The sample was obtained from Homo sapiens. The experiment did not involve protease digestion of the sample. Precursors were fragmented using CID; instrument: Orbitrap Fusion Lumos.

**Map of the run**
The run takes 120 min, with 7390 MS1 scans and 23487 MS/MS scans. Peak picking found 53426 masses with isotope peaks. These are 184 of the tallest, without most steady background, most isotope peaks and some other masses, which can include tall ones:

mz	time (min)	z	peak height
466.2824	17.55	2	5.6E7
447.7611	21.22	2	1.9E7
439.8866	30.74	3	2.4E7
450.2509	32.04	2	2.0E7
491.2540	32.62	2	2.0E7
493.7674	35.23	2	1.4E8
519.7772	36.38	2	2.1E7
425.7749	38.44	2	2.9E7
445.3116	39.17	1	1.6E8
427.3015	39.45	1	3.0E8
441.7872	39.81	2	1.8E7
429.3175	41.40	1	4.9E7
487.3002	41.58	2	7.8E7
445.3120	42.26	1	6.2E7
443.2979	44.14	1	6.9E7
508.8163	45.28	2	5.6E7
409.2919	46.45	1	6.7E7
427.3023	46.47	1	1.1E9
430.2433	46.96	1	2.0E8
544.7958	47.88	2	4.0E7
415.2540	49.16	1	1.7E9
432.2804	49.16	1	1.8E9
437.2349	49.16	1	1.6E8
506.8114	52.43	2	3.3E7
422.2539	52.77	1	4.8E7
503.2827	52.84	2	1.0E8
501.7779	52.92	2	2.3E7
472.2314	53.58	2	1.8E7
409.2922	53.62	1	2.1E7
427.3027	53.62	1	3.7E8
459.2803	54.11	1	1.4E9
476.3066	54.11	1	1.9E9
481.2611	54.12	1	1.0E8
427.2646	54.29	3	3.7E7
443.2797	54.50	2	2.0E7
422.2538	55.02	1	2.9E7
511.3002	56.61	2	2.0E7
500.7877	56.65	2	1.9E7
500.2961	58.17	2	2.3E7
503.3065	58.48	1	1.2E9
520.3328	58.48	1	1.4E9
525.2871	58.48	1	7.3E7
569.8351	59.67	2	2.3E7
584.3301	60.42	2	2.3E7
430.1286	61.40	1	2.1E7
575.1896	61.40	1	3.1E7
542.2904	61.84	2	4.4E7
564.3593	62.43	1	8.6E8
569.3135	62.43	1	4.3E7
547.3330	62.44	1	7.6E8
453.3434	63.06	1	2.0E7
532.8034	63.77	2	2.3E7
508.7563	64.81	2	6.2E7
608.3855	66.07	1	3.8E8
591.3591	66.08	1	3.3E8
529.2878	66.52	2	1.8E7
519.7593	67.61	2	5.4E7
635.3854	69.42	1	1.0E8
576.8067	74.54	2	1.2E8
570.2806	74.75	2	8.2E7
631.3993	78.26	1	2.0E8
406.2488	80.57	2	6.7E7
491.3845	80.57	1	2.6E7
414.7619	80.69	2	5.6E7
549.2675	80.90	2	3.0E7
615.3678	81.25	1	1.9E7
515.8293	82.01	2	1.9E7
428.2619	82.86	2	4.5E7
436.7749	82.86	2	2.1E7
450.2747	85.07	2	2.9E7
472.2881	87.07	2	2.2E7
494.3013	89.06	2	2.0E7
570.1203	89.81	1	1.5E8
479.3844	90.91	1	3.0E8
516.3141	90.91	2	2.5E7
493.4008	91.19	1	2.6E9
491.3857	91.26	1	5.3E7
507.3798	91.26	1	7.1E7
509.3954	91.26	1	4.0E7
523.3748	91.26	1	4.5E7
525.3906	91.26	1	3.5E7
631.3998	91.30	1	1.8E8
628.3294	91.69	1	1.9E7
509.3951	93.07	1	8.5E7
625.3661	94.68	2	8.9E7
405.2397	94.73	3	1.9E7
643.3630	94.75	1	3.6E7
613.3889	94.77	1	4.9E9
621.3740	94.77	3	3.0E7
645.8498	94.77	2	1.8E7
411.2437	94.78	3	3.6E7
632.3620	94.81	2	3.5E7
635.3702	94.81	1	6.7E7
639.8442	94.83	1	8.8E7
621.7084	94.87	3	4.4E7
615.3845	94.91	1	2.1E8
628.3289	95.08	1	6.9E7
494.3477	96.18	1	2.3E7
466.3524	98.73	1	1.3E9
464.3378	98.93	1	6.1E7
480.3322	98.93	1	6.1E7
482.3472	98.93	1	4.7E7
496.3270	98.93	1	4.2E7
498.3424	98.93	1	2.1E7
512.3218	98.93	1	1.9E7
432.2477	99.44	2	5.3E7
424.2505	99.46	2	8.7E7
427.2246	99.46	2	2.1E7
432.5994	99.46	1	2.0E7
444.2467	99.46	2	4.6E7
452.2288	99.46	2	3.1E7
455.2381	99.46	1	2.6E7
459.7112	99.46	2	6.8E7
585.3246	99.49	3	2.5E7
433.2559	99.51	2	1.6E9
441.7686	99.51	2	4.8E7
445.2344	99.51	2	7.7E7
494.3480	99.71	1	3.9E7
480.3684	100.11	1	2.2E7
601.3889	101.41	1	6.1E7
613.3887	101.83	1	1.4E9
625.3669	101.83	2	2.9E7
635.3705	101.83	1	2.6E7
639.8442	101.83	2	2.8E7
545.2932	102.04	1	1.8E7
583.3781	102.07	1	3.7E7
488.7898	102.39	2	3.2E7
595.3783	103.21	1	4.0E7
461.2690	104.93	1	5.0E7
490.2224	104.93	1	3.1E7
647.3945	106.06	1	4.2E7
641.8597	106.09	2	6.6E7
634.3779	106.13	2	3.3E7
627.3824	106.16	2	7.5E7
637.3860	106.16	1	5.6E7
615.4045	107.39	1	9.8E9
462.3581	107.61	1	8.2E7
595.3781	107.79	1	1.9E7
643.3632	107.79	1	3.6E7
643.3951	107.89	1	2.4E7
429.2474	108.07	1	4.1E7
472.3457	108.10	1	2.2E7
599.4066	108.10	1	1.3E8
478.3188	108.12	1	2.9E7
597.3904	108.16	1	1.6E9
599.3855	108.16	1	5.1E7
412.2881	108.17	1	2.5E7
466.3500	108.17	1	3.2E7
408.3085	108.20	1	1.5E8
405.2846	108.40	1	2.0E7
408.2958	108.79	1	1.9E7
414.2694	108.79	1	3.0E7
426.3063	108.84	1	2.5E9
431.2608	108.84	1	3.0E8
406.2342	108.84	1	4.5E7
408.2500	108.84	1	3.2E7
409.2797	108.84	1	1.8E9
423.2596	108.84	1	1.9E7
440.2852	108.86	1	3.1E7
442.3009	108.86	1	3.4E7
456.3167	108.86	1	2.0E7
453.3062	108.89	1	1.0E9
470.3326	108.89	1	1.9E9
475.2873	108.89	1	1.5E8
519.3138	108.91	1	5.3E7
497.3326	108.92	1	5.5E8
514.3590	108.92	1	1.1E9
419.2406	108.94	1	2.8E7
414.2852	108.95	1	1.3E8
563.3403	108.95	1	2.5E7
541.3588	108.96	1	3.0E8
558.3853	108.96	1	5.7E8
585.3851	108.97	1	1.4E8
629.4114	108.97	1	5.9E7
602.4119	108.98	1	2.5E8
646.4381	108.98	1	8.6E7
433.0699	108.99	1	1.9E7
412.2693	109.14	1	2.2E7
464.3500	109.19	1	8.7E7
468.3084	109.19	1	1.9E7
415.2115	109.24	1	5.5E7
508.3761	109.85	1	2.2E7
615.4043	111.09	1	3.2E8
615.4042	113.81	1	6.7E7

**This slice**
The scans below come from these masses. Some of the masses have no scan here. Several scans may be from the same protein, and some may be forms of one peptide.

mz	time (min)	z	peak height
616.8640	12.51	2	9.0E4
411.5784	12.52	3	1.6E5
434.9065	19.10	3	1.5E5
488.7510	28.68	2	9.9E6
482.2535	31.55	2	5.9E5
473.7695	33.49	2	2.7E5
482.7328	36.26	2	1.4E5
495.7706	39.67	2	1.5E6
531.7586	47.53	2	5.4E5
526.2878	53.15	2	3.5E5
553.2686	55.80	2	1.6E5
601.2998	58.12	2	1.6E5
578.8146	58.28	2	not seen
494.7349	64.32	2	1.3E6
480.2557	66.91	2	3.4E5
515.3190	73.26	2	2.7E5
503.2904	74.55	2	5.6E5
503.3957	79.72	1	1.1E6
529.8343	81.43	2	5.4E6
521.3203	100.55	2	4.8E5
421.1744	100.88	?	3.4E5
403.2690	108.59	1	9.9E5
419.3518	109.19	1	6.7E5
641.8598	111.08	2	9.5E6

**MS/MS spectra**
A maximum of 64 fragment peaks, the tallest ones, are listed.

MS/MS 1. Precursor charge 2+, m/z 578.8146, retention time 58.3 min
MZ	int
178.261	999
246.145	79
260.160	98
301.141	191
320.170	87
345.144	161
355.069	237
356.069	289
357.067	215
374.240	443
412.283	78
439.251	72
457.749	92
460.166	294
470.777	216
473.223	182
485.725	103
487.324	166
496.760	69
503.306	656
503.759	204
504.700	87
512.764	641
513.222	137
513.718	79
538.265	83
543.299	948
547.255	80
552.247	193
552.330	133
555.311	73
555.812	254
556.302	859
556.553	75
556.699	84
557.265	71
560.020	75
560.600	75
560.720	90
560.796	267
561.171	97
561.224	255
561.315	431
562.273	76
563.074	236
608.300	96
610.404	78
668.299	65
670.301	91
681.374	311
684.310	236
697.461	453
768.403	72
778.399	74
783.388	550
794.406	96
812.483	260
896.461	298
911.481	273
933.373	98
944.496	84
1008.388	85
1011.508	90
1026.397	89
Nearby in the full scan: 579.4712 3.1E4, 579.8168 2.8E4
Proposed peptide: SEQDPLLKNL
Match confidence: 99%
Also possible: -
Protein: Small subunit processome component 20 homolog (UTP20, O75691)
Ions assigned:
246.145	y(2) +NL
374.240	y(3) +K
487.324	y(4) +L
697.461	y(6) +PL
812.483	y(7) +D
470.777	y(8)^2+ +Q
345.144	b(3) +SEQ
460.166	b(4) +D
670.301	b(6) +PL
783.388	b(7) +L
911.481	b(8) +K

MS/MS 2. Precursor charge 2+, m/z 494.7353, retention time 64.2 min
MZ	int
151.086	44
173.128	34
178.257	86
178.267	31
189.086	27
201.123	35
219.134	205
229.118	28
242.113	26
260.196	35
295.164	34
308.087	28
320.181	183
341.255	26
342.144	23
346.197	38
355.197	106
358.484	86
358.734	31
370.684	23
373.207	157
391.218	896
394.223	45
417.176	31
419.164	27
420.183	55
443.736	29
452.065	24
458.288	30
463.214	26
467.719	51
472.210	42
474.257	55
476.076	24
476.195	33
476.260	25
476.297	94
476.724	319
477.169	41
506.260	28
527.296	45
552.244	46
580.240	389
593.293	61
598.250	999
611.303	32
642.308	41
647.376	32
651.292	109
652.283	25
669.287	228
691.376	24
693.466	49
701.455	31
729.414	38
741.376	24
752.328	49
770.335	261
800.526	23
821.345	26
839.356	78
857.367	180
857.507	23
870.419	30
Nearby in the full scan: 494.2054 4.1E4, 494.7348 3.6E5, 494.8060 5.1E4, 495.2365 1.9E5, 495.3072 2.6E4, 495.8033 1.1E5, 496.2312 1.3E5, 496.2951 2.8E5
Proposed peptide: ETFGYATSI
Match confidence: 99%
Also possible: -
Protein: Transmembrane protein 94 (TMEM94, Q12767)
Ions assigned:
219.134	y(2) +SI
320.181	y(3) +T
391.218	y(4) +A
611.303	y(6) +GY
598.250	b(5)
669.287	b(6) +A
770.335	b(7) +T
857.367	b(8) +S
201.123	y(2)-H2O
373.207	y(4)-H2O
593.293	y(6)-H2O
417.176	b(4)-H2O
580.240	b(5)-H2O
752.328	b(7)-H2O
839.356	b(8)-H2O
189.086	internal TS

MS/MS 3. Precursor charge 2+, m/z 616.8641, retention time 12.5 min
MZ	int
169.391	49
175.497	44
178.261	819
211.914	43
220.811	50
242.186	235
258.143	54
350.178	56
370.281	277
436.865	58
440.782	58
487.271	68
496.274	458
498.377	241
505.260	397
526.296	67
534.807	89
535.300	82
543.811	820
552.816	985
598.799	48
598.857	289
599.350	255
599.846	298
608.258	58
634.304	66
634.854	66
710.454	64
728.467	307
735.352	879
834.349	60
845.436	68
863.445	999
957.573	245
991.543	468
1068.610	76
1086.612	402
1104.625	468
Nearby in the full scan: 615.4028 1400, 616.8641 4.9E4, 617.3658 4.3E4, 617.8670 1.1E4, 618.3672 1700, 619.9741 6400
Proposed peptide: KLKKTETQEK
Match confidence: 99%
Also possible: -
Protein: Thymosin beta-4 (TMSB4X, P62328) (or a close relative)
Ions assigned:
505.260	y(4)
634.304	y(5) +E
735.352	y(6) +T
863.445	y(7) +K
991.543	y(8) +K
496.274	y(8)^2+
1104.625	y(9) +L
552.816	y(9)^2+
242.186	b(2) +KL
370.281	b(3) +K
498.377	b(4) +K
728.467	b(6) +TE
957.573	b(8) +TQ
1086.612	b(9) +E
543.811	b(9)^2+
258.143	y(2)-H2O
845.436	y(7)-H2O
487.271	y(8)-H2O^2+
710.454	b(6)-H2O
1068.610	b(9)-H2O
534.807	b(9)-H2O^2+
535.300	b(9)-NH3^2+

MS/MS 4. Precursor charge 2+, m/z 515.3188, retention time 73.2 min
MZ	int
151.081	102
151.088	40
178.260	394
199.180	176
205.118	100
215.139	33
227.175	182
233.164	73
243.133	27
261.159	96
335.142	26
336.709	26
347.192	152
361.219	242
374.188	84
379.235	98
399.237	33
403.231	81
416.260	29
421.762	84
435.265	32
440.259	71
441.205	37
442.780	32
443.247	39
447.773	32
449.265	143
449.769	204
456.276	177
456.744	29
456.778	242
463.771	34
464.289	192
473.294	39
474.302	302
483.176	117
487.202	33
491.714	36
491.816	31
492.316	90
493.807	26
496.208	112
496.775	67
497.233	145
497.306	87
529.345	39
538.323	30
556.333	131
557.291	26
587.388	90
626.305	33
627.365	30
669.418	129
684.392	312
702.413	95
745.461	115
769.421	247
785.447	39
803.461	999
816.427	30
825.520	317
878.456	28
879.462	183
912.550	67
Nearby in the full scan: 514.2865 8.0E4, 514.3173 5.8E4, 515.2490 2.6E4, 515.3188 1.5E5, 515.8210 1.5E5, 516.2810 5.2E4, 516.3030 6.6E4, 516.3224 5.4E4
Proposed peptide: IITDLLRSV
Match confidence: 99%
Also possible: -
Protein: Far upstream element-binding protein 1 (FUBP1, Q96AE4)
Ions assigned:
205.118	y(2) +SV
361.219	y(3) +R
474.302	y(4) +L
587.388	y(5) +L
702.413	y(6) +D
803.461	y(7) +T
227.175	b(2) +II
443.247	b(4) +TD
556.333	b(5) +L
669.418	b(6) +L
825.520	b(7) +R
912.550	b(8) +S
456.778	b(8)^2+
785.447	y(7)-H2O
449.769	y(8)-H2O^2+
538.323	b(5)-H2O
447.773	b(8)-H2O^2+
199.180	a(2)
215.139	internal IT

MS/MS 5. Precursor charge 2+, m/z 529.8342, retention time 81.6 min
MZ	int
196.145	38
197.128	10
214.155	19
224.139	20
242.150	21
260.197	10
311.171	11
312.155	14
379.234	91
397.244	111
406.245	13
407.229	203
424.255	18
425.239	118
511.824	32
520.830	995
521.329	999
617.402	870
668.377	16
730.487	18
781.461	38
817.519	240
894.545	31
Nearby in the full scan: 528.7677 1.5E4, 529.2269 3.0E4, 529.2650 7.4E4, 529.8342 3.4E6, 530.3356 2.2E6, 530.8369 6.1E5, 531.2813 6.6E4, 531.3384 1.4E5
Proposed peptide: QISIPFLLK
Match confidence: 99%
Also possible: -
Protein: Protein Niban 2 (NIBAN2, Q96TA1)
Ions assigned:
260.197	y(2) +LK
617.402	y(5) +PFL
730.487	y(6) +I
817.519	y(7) +S
242.150	b(2) +QI
224.139	b(2)-H2O
311.171	b(3)-H2O
312.155	b(3)-NH3
424.255	b(4)-H2O
425.239	b(4)-NH3
668.377	b(6)-H2O
781.461	b(7)-H2O
894.545	b(8)-H2O
214.155	a(2)
520.830	precursor-H2O^2+
521.329	precursor-H2O^2+ isotope

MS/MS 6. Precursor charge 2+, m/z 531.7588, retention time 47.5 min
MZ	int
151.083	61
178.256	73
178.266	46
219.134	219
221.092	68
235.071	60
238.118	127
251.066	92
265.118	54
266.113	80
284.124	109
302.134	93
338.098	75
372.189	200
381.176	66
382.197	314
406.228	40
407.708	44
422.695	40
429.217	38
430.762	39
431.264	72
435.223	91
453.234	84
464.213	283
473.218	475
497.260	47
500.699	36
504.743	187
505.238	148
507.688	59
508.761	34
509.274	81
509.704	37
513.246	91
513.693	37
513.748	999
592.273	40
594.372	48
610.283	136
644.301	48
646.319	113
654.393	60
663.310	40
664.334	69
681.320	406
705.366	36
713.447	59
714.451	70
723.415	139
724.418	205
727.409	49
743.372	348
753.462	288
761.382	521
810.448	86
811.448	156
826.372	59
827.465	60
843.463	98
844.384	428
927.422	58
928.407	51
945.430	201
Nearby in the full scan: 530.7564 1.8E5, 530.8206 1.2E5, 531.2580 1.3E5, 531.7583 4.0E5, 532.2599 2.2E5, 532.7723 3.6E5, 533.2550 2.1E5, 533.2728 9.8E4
Proposed peptide: ETAPPNAYTV
Match confidence: 99%
Also possible: -
Protein: Dolichyl-diphosphooligosaccharide--protein glycosyltransferase 48 kDa subunit (DDOST, P39656)
Ions assigned:
219.134	y(2) +TV
382.197	y(3) +Y
453.234	y(4) +A
664.334	y(6) +PN
761.382	y(7) +P
302.134	b(3) +ETA
610.283	b(6) +PPN
681.320	b(7) +A
844.384	b(8) +Y
945.430	b(9) +T
435.223	y(4)-H2O
646.319	y(6)-H2O
743.372	y(7)-H2O
284.124	b(3)-H2O
381.176	b(4)-H2O
592.273	b(6)-H2O
663.310	b(7)-H2O
826.372	b(8)-H2O
927.422	b(9)-H2O
928.407	b(9)-NH3
265.118	internal YT
644.301	internal PPNAYT

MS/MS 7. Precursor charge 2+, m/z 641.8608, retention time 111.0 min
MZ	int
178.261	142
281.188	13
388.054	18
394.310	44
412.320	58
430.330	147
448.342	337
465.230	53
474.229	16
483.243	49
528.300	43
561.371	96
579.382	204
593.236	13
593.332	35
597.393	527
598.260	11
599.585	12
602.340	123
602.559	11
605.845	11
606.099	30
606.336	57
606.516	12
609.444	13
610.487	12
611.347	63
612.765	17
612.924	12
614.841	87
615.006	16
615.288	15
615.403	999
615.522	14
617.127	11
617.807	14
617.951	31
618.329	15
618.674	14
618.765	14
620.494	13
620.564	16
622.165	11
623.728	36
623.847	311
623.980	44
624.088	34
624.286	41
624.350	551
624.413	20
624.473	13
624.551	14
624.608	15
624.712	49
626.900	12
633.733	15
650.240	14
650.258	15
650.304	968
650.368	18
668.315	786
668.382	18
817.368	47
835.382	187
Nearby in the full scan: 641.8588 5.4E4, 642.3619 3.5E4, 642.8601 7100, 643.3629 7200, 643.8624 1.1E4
Proposed peptide: no peptide assigned

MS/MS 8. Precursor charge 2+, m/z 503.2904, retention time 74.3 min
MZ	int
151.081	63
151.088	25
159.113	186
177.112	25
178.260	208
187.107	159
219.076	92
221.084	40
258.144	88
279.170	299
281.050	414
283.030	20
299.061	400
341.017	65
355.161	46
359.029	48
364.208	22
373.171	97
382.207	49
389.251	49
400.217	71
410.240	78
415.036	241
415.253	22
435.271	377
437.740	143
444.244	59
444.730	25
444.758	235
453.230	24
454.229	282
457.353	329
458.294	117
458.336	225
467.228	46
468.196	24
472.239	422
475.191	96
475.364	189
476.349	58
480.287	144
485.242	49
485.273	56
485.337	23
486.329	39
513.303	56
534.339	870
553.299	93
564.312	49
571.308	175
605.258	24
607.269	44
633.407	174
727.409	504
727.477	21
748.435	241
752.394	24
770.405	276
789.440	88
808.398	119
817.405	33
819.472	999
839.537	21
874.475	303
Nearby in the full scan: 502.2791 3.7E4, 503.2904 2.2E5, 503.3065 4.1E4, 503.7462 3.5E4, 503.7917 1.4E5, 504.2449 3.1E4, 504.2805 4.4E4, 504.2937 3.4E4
Proposed peptide: SVADVVRFI
Match confidence: 99%
Also possible: -
Protein: Scm-like with four MBT domains protein 1 (SFMBT1, Q9UHJ3)
Ions assigned:
279.170	y(2) +FI
435.271	y(3) +R
534.339	y(4) +V
633.407	y(5) +V
748.435	y(6) +D
819.472	y(7) +A
410.240	y(7)^2+
187.107	b(2) +SV
258.144	b(3) +A
373.171	b(4) +D
472.239	b(5) +V
571.308	b(6) +V
727.409	b(7) +R
364.208	b(7)^2+
874.475	b(8) +F
437.740	b(8)^2+
355.161	b(4)-H2O
454.229	b(5)-H2O
553.299	b(6)-H2O
159.113	a(2)
444.244	a(5)

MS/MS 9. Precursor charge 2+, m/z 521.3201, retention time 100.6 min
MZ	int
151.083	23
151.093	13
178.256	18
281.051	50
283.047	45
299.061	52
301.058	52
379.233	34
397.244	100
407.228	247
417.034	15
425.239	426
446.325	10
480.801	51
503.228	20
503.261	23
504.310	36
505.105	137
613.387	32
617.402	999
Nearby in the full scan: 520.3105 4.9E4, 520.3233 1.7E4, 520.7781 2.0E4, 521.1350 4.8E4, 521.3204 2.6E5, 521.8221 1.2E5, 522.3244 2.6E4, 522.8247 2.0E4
Proposed peptide: (-17.03)-QISIPFLLK
Match confidence: 40%
Also possible: none of these (confidence 60%)
Protein: Protein Niban 2 (NIBAN2, Q96TA1), if the peptide is right
Ions assigned:
617.402	y(5)
425.239	b(4)
407.228	b(4)-H2O
397.244	a(4)

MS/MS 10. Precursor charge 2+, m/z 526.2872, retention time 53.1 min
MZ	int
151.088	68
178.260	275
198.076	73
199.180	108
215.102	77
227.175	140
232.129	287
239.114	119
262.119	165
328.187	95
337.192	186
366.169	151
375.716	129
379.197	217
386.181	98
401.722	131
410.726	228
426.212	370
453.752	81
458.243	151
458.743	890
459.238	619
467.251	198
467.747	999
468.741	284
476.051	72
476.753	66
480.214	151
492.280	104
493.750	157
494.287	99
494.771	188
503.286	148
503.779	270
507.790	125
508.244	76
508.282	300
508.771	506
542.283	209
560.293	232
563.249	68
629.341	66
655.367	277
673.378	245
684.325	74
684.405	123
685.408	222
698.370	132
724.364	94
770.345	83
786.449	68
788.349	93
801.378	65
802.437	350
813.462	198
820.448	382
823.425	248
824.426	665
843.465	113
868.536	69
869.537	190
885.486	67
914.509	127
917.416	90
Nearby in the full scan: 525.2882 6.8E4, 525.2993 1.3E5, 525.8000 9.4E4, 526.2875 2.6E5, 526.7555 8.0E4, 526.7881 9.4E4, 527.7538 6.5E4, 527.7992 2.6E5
Proposed peptide: HTIAHLFNV
Match confidence: 99%
Also possible: -
Protein: NADPH oxidase 2 (CYBB, P04839)
Ions assigned:
232.129	y(2) +NV
379.197	y(3) +F
492.280	y(4) +L
629.341	y(5) +H
813.462	y(7) +IA
914.509	y(8) +T
239.114	b(2) +HT
560.293	b(5) +IAH
673.378	b(6) +L
337.192	b(6)^2+
820.448	b(7) +F
410.726	b(7)^2+
467.747	b(8)^2+ +N
215.102	y(2)-NH3
542.283	b(5)-H2O
655.367	b(6)-H2O
328.187	b(6)-H2O^2+
802.437	b(7)-H2O
401.722	b(7)-H2O^2+
458.743	b(8)-H2O^2+
459.238	b(8)-NH3^2+
262.119	internal FN

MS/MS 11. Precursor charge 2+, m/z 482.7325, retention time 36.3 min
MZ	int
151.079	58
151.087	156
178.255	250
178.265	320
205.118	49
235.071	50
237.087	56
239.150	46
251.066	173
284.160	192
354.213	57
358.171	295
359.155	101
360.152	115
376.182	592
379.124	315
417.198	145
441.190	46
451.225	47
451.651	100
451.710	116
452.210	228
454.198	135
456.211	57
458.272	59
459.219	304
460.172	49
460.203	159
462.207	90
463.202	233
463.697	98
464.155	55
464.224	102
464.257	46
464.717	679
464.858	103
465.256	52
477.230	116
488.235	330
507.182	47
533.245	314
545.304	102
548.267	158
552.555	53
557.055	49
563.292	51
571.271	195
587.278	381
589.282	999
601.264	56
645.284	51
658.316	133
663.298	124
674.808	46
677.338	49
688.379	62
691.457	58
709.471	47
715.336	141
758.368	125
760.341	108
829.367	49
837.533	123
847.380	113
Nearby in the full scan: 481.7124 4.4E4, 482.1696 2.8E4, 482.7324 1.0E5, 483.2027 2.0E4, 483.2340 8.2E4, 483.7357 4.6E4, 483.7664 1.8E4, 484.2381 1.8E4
Proposed peptide: STIDATGNSV
Match confidence: 99%
Also possible: -
Protein: General vesicular transport factor p115 (USO1, O60763)
Ions assigned:
205.118	y(2) +SV
376.182	y(4) +GN
477.230	y(5) +T
548.267	y(6) +A
663.298	y(7) +D
417.198	b(4)
488.235	b(5) +A
589.282	b(6) +T
760.341	b(8) +GN
847.380	b(9) +S
358.171	y(4)-H2O
359.155	y(4)-NH3
459.219	y(5)-H2O
460.203	y(5)-NH3
645.284	y(7)-H2O
758.368	y(8)-H2O
284.160	b(3)-H2O
571.271	b(6)-H2O
829.367	b(9)-H2O
360.152	internal TGNS

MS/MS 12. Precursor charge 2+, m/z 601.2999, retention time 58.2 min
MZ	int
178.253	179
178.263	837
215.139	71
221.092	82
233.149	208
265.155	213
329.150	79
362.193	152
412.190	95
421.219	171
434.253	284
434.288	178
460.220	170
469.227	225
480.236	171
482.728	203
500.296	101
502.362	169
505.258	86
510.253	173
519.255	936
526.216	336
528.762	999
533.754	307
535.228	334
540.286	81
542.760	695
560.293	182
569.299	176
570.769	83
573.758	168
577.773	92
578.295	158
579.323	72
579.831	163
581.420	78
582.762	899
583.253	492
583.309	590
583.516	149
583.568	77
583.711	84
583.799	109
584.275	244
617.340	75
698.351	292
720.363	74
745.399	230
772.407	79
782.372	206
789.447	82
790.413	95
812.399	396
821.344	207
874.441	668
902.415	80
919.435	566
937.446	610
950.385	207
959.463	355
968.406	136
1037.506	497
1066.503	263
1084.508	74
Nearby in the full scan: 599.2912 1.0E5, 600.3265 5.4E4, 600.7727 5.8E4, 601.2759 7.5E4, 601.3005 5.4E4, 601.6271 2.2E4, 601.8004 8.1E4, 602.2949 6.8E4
Proposed peptide: EIFNGTKM(+15.99)FV
Match confidence: 99%
Also possible: -
Protein: Protein XRP2 (RP2, O75695)
Ions assigned:
265.155	y(2) +FV
412.190	y(3) +M(+15.99)
540.286	y(4) +K
698.351	y(6) +GT
812.399	y(7) +N
959.463	y(8) +F
480.236	y(8)^2+
790.413	b(7)
937.446	b(8) +M(+15.99)
469.227	b(8)^2+
1084.508	b(9) +F
542.760	b(9)^2+
772.407	b(7)-H2O
919.435	b(8)-H2O
460.220	b(8)-H2O^2+
1066.503	b(9)-H2O
533.754	b(9)-H2O^2+
215.139	a(2)
569.299	precursor-CH4SO^2+
Apparently also in the isolation window: RTYPVQEYF (2+), giving y(2) 329.150, b(3) 421.219, b(5) 617.340, b(6) 745.399, y(6) 782.372, b(7) 874.441, b(8) 1037.506

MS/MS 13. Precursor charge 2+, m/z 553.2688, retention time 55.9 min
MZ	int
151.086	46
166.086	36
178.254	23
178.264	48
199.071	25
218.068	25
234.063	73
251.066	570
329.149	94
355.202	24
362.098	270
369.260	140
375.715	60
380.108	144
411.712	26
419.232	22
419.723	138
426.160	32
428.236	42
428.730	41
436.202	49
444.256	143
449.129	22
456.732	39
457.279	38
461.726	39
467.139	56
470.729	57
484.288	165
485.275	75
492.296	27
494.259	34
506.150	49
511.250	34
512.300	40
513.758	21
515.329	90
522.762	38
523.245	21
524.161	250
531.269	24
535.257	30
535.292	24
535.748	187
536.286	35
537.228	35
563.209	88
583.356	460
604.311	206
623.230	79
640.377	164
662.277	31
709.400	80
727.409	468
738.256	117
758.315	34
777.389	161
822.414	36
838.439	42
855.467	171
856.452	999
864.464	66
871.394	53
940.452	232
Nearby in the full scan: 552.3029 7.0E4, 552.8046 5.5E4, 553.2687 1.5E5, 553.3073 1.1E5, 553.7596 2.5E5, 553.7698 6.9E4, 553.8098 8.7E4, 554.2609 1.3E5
Proposed peptide: ATYRGDIYF
Match confidence: 70%
Also possible: none of these (confidence 30%)
Protein: Heme-binding protein 1 (HEBP1, Q9NRV9), if the peptide is right
Ions assigned:
166.086	y(1) +F
329.149	y(2) +Y
777.389	b(7)
940.452	b(8) +Y
470.729	b(8)^2+
531.269	b(5)-H2O
461.726	b(8)-H2O^2+

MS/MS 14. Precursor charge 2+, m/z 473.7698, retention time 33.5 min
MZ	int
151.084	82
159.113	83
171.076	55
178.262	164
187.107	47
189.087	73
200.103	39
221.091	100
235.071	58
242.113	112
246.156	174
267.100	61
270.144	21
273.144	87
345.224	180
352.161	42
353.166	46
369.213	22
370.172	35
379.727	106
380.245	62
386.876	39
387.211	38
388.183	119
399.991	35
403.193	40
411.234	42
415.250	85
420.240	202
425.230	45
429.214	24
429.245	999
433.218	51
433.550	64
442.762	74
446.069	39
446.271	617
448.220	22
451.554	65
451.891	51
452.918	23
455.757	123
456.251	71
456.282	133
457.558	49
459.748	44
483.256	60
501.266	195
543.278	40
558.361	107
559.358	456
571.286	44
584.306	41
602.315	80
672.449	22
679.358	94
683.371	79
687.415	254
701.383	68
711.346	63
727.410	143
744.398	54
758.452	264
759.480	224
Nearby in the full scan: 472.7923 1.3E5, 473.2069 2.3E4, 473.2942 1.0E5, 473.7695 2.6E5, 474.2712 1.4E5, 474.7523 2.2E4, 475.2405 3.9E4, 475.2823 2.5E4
Proposed peptide: STAQITVRA
Match confidence: 99%
Also possible: -
Protein: OTU domain-containing protein 1 (OTUD1, Q5VV17)
Ions assigned:
246.156	y(2) +RA
345.224	y(3) +V
446.271	y(4) +T
559.358	y(5) +I
687.415	y(6) +Q
758.452	y(7) +A
379.727	y(7)^2+
189.087	b(2) +ST
388.183	b(4) +AQ
501.266	b(5) +I
602.315	b(6) +T
701.383	b(7) +V
429.245	b(8)^2+ +R
171.076	b(2)-H2O
242.113	b(3)-H2O
370.172	b(4)-H2O
483.256	b(5)-H2O
584.306	b(6)-H2O
683.371	b(7)-H2O
420.240	b(8)-H2O^2+
200.103	internal AQ

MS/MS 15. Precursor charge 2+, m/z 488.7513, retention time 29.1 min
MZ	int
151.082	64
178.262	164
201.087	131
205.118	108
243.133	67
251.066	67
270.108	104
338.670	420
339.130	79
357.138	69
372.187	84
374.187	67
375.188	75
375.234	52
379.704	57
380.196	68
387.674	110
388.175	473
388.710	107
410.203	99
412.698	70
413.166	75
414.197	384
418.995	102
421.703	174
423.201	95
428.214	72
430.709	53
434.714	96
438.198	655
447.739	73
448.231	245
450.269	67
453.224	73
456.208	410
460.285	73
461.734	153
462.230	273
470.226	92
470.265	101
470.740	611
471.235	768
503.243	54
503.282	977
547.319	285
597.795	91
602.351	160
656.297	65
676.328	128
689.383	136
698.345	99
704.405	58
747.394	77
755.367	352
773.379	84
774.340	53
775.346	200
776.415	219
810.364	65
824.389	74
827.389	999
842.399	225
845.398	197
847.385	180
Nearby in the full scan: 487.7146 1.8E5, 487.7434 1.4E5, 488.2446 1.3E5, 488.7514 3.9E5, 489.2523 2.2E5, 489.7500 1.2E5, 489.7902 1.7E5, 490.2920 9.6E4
Proposed peptide: EASSVKNEL
Match confidence: 99%
Also possible: -
Protein: Chromodomain-helicase-DNA-binding protein 7 (CHD7, Q9P2D1)
Ions assigned:
375.188	y(3) +NEL
503.282	y(4) +K
602.351	y(5) +V
689.383	y(6) +S
776.415	y(7) +S
388.710	y(7)^2+
201.087	b(2) +EA
845.398	b(8)
423.201	b(8)^2+
243.133	y(2)-H2O
379.704	y(7)-H2O^2+
380.196	y(7)-NH3^2+
270.108	b(3)-H2O
357.138	b(4)-H2O
456.208	b(5)-H2O
698.345	b(7)-H2O
827.389	b(8)-H2O
414.197	b(8)-H2O^2+
372.187	internal KNE

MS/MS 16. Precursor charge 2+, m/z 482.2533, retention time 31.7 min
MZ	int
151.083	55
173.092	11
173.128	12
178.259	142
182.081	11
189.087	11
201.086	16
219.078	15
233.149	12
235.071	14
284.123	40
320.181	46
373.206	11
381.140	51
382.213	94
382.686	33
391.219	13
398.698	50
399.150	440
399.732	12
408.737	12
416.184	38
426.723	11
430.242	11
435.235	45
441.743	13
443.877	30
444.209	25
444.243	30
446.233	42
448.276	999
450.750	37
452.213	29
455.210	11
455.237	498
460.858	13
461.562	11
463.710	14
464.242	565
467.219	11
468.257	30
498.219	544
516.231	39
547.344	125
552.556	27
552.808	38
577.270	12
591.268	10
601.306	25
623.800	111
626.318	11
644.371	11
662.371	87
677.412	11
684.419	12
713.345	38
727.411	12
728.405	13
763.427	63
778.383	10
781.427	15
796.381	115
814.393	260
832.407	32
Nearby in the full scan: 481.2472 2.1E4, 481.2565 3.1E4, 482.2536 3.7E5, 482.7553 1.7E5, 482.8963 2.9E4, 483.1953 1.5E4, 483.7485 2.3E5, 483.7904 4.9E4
Proposed peptide: EATDVKSTL
Match confidence: 99%
Also possible: -
Protein: Myoferlin (MYOF, Q9NZM1)
Ions assigned:
233.149	y(2) +TL
320.181	y(3) +S
448.276	y(4) +K
547.344	y(5) +V
662.371	y(6) +D
763.427	y(7) +T
382.213	y(7)^2+
201.086	b(2) +EA
516.231	b(5) +TDV
832.407	b(8) +KST
373.206	y(7)-H2O^2+
284.123	b(3)-H2O
399.150	b(4)-H2O
498.219	b(5)-H2O
626.318	b(6)-H2O
713.345	b(7)-H2O
814.393	b(8)-H2O
173.092	a(2)
189.087	internal ST
444.243	internal TDVK

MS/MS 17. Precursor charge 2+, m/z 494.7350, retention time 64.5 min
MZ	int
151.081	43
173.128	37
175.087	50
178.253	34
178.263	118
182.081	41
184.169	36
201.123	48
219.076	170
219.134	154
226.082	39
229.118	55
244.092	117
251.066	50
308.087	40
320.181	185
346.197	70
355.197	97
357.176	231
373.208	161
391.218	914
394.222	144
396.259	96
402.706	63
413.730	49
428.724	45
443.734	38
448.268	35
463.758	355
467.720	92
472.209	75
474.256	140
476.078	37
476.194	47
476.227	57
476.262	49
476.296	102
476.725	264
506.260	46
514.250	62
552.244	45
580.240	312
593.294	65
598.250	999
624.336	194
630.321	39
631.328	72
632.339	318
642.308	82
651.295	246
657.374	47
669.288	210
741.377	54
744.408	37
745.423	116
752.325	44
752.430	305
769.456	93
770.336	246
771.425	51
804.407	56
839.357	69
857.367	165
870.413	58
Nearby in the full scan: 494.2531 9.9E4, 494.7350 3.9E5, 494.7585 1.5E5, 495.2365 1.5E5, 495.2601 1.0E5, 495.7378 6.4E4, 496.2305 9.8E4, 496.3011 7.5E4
The same precursor as scan 2 and at about the same time. Shared peaks include scan 2's b(5), b(6), b(7), b(8), y(2), y(3) and y(4).
Proposed peptide: ETFGYATSI
Match confidence: 99%
Also possible: -
Protein: Transmembrane protein 94 (TMEM94, Q12767)
Ions assigned:
219.134	y(2) +SI
320.181	y(3) +T
391.218	y(4) +A
598.250	b(5)
669.288	b(6) +A
770.336	b(7) +T
857.367	b(8) +S
201.123	y(2)-H2O
373.208	y(4)-H2O
593.294	y(6)-H2O
580.240	b(5)-H2O
752.325	b(7)-H2O
839.357	b(8)-H2O

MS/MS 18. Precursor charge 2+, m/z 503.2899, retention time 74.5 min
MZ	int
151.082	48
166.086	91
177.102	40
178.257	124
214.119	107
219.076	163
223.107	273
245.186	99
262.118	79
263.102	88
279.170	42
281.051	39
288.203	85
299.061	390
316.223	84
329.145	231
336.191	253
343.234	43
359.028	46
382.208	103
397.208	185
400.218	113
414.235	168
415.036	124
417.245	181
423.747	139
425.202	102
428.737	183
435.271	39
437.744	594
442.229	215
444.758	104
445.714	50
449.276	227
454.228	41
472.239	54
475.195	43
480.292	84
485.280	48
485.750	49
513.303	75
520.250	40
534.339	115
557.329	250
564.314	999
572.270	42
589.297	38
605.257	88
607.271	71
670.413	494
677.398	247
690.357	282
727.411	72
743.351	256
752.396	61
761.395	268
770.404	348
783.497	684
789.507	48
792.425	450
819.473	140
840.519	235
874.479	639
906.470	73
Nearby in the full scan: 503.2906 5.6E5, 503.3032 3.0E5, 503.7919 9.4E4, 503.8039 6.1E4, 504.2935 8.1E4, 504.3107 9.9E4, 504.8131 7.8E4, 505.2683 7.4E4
The same precursor as scan 8 and at about the same time. Shared peaks include that scan's b(5), b(7), b(8), b(8)^2+, y(2), y(3), y(4) and y(7).
Proposed peptide: SVADVVRFI
Match confidence: 85%
Also possible: none of these (confidence 15%)
Protein: Scm-like with four MBT domains protein 1 (SFMBT1, Q9UHJ3)
Ions assigned:
279.170	y(2) +FI
435.271	y(3) +R
534.339	y(4) +V
819.473	y(7) +ADV
472.239	b(5)
727.411	b(7) +VR
874.479	b(8) +F
437.744	b(8)^2+
454.228	b(5)-H2O
428.737	b(8)-H2O^2+
Apparently also in the isolation window: DTFRGIALI (2+), giving y(2) 245.186, y(3) 316.223, b(4) 520.250, b(6) 690.357, b(7) 761.395

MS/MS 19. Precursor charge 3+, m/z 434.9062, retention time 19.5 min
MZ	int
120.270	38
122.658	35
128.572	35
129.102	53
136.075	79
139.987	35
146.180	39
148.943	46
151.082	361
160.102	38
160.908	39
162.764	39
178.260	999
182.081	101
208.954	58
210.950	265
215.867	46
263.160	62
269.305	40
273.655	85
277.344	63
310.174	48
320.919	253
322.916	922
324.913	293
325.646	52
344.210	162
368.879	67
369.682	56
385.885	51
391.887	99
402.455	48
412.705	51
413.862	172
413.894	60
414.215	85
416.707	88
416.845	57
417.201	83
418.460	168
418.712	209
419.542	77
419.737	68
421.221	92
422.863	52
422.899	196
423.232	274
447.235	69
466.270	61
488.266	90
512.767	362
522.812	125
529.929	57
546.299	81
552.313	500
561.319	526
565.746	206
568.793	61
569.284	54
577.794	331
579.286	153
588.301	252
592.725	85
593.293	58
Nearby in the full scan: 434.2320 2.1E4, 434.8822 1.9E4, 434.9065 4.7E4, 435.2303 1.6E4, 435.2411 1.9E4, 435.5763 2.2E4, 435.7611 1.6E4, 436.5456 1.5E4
Proposed peptide: EEIKEKVHKY
Match confidence: 99%
Also possible: -
Protein: Ras association domain-containing protein 3 (RASSF3, Q86WH2)
Ions assigned:
182.081	y(1) +Y
310.174	y(2) +K
447.235	y(3) +H
546.299	y(4) +V
273.655	y(4)^2+
466.270	y(7)^2+ +KEK
522.812	y(8)^2+ +I
561.319	b(9)^2+
419.737	b(7)-H2O^2+
488.266	b(8)-H2O^2+
552.313	b(9)-H2O^2+
136.075	immonium Y

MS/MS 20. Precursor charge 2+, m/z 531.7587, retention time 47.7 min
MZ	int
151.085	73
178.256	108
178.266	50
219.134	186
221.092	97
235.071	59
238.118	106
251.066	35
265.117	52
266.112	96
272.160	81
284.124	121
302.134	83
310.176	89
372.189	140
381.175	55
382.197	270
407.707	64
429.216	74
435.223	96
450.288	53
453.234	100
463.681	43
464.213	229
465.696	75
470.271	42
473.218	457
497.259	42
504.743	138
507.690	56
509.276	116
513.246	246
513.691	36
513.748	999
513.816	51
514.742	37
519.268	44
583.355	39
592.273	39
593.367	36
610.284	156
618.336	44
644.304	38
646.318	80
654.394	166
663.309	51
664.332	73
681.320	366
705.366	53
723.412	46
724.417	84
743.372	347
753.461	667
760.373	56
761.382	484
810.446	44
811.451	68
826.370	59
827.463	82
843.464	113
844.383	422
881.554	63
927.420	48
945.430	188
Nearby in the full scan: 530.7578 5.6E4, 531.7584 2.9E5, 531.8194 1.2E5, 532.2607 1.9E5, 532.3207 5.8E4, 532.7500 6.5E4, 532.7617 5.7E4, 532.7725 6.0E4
The same precursor as scan 6 and at about the same time. Shared peaks include scan 6's b(7), b(8), b(9), y(2), y(3), y(4), y(6) and y(7).
Proposed peptide: ETAPPNAYTV
Match confidence: 99%
Also possible: -
Protein: Dolichyl-diphosphooligosaccharide--protein glycosyltransferase 48 kDa subunit (DDOST, P39656)
Ions assigned:
219.134	y(2) +TV
382.197	y(3) +Y
453.234	y(4) +A
664.332	y(6) +PN
761.382	y(7) +P
302.134	b(3) +ETA
610.284	b(6) +PPN
681.320	b(7) +A
844.383	b(8) +Y
945.430	b(9) +T
435.223	y(4)-H2O
646.318	y(6)-H2O
743.372	y(7)-H2O
284.124	b(3)-H2O
381.175	b(4)-H2O
592.273	b(6)-H2O
663.309	b(7)-H2O
826.370	b(8)-H2O
927.420	b(9)-H2O
644.304	internal PPNAYT

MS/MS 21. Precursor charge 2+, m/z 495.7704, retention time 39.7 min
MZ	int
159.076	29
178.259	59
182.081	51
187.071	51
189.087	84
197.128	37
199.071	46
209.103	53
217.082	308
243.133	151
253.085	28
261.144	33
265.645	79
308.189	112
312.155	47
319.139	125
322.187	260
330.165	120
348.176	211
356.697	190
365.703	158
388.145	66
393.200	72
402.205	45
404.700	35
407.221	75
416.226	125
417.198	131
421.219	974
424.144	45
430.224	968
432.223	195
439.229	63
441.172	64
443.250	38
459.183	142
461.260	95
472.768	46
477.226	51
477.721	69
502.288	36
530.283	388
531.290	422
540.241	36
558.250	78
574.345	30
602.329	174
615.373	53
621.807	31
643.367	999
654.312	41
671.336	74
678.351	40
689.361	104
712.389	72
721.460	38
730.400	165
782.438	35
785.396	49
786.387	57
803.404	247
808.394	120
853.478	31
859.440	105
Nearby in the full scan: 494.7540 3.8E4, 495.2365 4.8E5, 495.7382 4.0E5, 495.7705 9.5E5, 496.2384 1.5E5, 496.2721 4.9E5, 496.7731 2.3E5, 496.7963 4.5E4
Proposed peptide: HAAHIISEL
Match confidence: 99%
Also possible: -
Protein: Far upstream element-binding protein 3 (FUBP3, Q96I24)
Ions assigned:
261.144	y(2) +EL
348.176	y(3) +S
461.260	y(4) +I
574.345	y(5) +I
782.438	y(7) +AH
853.478	y(8) +A
209.103	b(2) +HA
417.198	b(4) +AH
530.283	b(5) +I
265.645	b(5)^2+
643.367	b(6) +I
322.187	b(6)^2+
730.400	b(7) +S
365.703	b(7)^2+
859.440	b(8) +E
430.224	b(8)^2+
243.133	y(2)-H2O
330.165	y(3)-H2O
443.250	y(4)-H2O
712.389	b(7)-H2O
356.697	b(7)-H2O^2+
421.219	b(8)-H2O^2+
502.288	a(5)
615.373	a(6)
189.087	internal SE-CO
199.071	internal SE-H2O
217.082	internal SE

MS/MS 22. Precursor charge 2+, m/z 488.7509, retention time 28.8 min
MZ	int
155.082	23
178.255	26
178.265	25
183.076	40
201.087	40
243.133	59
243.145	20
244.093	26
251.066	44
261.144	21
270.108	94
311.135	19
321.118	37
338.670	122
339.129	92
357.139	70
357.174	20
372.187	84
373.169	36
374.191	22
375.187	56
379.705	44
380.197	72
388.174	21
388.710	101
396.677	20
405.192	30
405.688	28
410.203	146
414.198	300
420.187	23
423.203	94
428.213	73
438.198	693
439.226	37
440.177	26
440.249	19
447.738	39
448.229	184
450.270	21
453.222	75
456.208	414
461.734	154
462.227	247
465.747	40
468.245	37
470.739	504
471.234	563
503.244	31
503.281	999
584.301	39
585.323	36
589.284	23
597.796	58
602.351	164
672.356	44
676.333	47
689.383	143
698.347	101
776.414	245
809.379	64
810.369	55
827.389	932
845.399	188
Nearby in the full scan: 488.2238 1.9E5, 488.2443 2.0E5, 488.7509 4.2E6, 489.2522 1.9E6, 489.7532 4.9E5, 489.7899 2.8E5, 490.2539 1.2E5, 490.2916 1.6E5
Same precursor as scan 15 and at about the same time. Shared peaks include that scan's b(8), b(8)^2+, y(3), y(4), y(5), y(6), y(7) and y(7)^2+.
Proposed peptide: EASSVKNEL
Match confidence: 99%
Also possible: -
Protein: Chromodomain-helicase-DNA-binding protein 7 (CHD7, Q9P2D1)
Ions assigned:
261.144	y(2) +EL
375.187	y(3) +N
503.281	y(4) +K
602.351	y(5) +V
689.383	y(6) +S
776.414	y(7) +S
388.710	y(7)^2+
201.087	b(2) +EA
845.399	b(8)
423.203	b(8)^2+
243.133	y(2)-H2O
357.174	y(3)-H2O
585.323	y(5)-NH3
672.356	y(6)-NH3
379.705	y(7)-H2O^2+
380.197	y(7)-NH3^2+
183.076	b(2)-H2O
270.108	b(3)-H2O
357.139	b(4)-H2O
456.208	b(5)-H2O
584.301	b(6)-H2O
698.347	b(7)-H2O
827.389	b(8)-H2O
414.198	b(8)-H2O^2+
243.145	internal KN
244.093	internal NE
372.187	internal KNE

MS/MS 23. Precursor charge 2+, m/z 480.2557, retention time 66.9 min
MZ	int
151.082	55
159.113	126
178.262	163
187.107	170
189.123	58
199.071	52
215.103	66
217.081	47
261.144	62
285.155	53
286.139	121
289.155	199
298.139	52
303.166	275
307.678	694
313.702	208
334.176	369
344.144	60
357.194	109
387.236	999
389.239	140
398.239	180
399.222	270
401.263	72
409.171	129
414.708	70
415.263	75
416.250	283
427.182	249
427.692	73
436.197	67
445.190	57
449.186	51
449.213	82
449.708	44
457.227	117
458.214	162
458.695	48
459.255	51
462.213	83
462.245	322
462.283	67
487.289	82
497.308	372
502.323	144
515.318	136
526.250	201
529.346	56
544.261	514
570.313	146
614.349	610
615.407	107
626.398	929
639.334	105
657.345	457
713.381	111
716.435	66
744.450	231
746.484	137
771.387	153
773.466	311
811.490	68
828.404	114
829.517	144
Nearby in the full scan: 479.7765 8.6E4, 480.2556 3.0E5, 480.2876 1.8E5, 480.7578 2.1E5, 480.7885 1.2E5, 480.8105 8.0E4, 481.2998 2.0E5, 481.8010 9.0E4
Proposed peptide: EVSEVLNGL
Match confidence: 99%
Also possible: -
Protein: Leucine zipper transcription factor-like protein 1 (LZTFL1, Q9NQ48)
Ions assigned:
189.123	y(2) +GL
303.166	y(3) +N
416.250	y(4) +L
515.318	y(5) +V
445.190	b(4)
544.261	b(5) +V
657.345	b(6) +L
771.387	b(7) +N
828.404	b(8) +G
285.155	y(3)-H2O
286.139	y(3)-NH3
398.239	y(4)-H2O
399.222	y(4)-NH3
713.381	y(7)-H2O
298.139	b(3)-H2O
427.182	b(4)-H2O
526.250	b(5)-H2O
639.334	b(6)-H2O
Apparently also in the isolation window: SVFPGARLL (2+), giving b(2) 187.107, b(3) 334.176, y(5) 529.346, y(6) 626.398, y(7) 773.466

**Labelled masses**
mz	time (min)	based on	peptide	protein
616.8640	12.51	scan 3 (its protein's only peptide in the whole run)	KLKKTETQEK	TMSB4X (or a close relative) (rests on one peptide)
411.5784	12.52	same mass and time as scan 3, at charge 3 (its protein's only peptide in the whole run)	KLKKTETQEK	TMSB4X (or a close relative) (rests on one peptide)
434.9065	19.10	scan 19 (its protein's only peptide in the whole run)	EEIKEKVHKY	RASSF3 (rests on one peptide)
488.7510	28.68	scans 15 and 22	EASSVKNEL	CHD7
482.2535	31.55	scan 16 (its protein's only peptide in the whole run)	EATDVKSTL	MYOF (rests on one peptide)
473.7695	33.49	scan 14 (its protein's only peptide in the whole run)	STAQITVRA	OTUD1 (rests on one peptide)
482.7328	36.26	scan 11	STIDATGNSV	USO1
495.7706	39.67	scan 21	HAAHIISEL	FUBP3
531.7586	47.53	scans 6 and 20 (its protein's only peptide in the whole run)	ETAPPNAYTV	DDOST (rests on one peptide)
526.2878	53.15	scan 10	HTIAHLFNV	CYBB
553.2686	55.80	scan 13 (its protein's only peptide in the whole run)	ATYRGDIYF (uncertain)	HEBP1, if the peptide is right (rests on one peptide)
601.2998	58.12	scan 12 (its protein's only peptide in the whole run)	EIFNGTKM(+15.99)FV	RP2 (rests on one peptide)
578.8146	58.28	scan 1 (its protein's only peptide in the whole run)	SEQDPLLKNL	UTP20 (rests on one peptide)
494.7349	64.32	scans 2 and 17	ETFGYATSI	TMEM94
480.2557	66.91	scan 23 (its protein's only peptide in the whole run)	EVSEVLNGL	LZTFL1 (rests on one peptide)
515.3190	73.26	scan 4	IITDLLRSV	FUBP1
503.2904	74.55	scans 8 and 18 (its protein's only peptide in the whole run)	SVADVVRFI	SFMBT1 (rests on one peptide)
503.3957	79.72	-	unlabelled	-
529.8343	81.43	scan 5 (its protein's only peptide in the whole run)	QISIPFLLK	NIBAN2 (rests on one peptide)
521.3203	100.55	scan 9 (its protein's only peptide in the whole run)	(-17.03)-QISIPFLLK (only a guess)	NIBAN2, if the peptide is right (rests on one peptide)
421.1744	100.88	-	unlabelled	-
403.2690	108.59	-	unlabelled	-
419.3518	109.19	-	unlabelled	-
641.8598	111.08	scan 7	unlabelled	-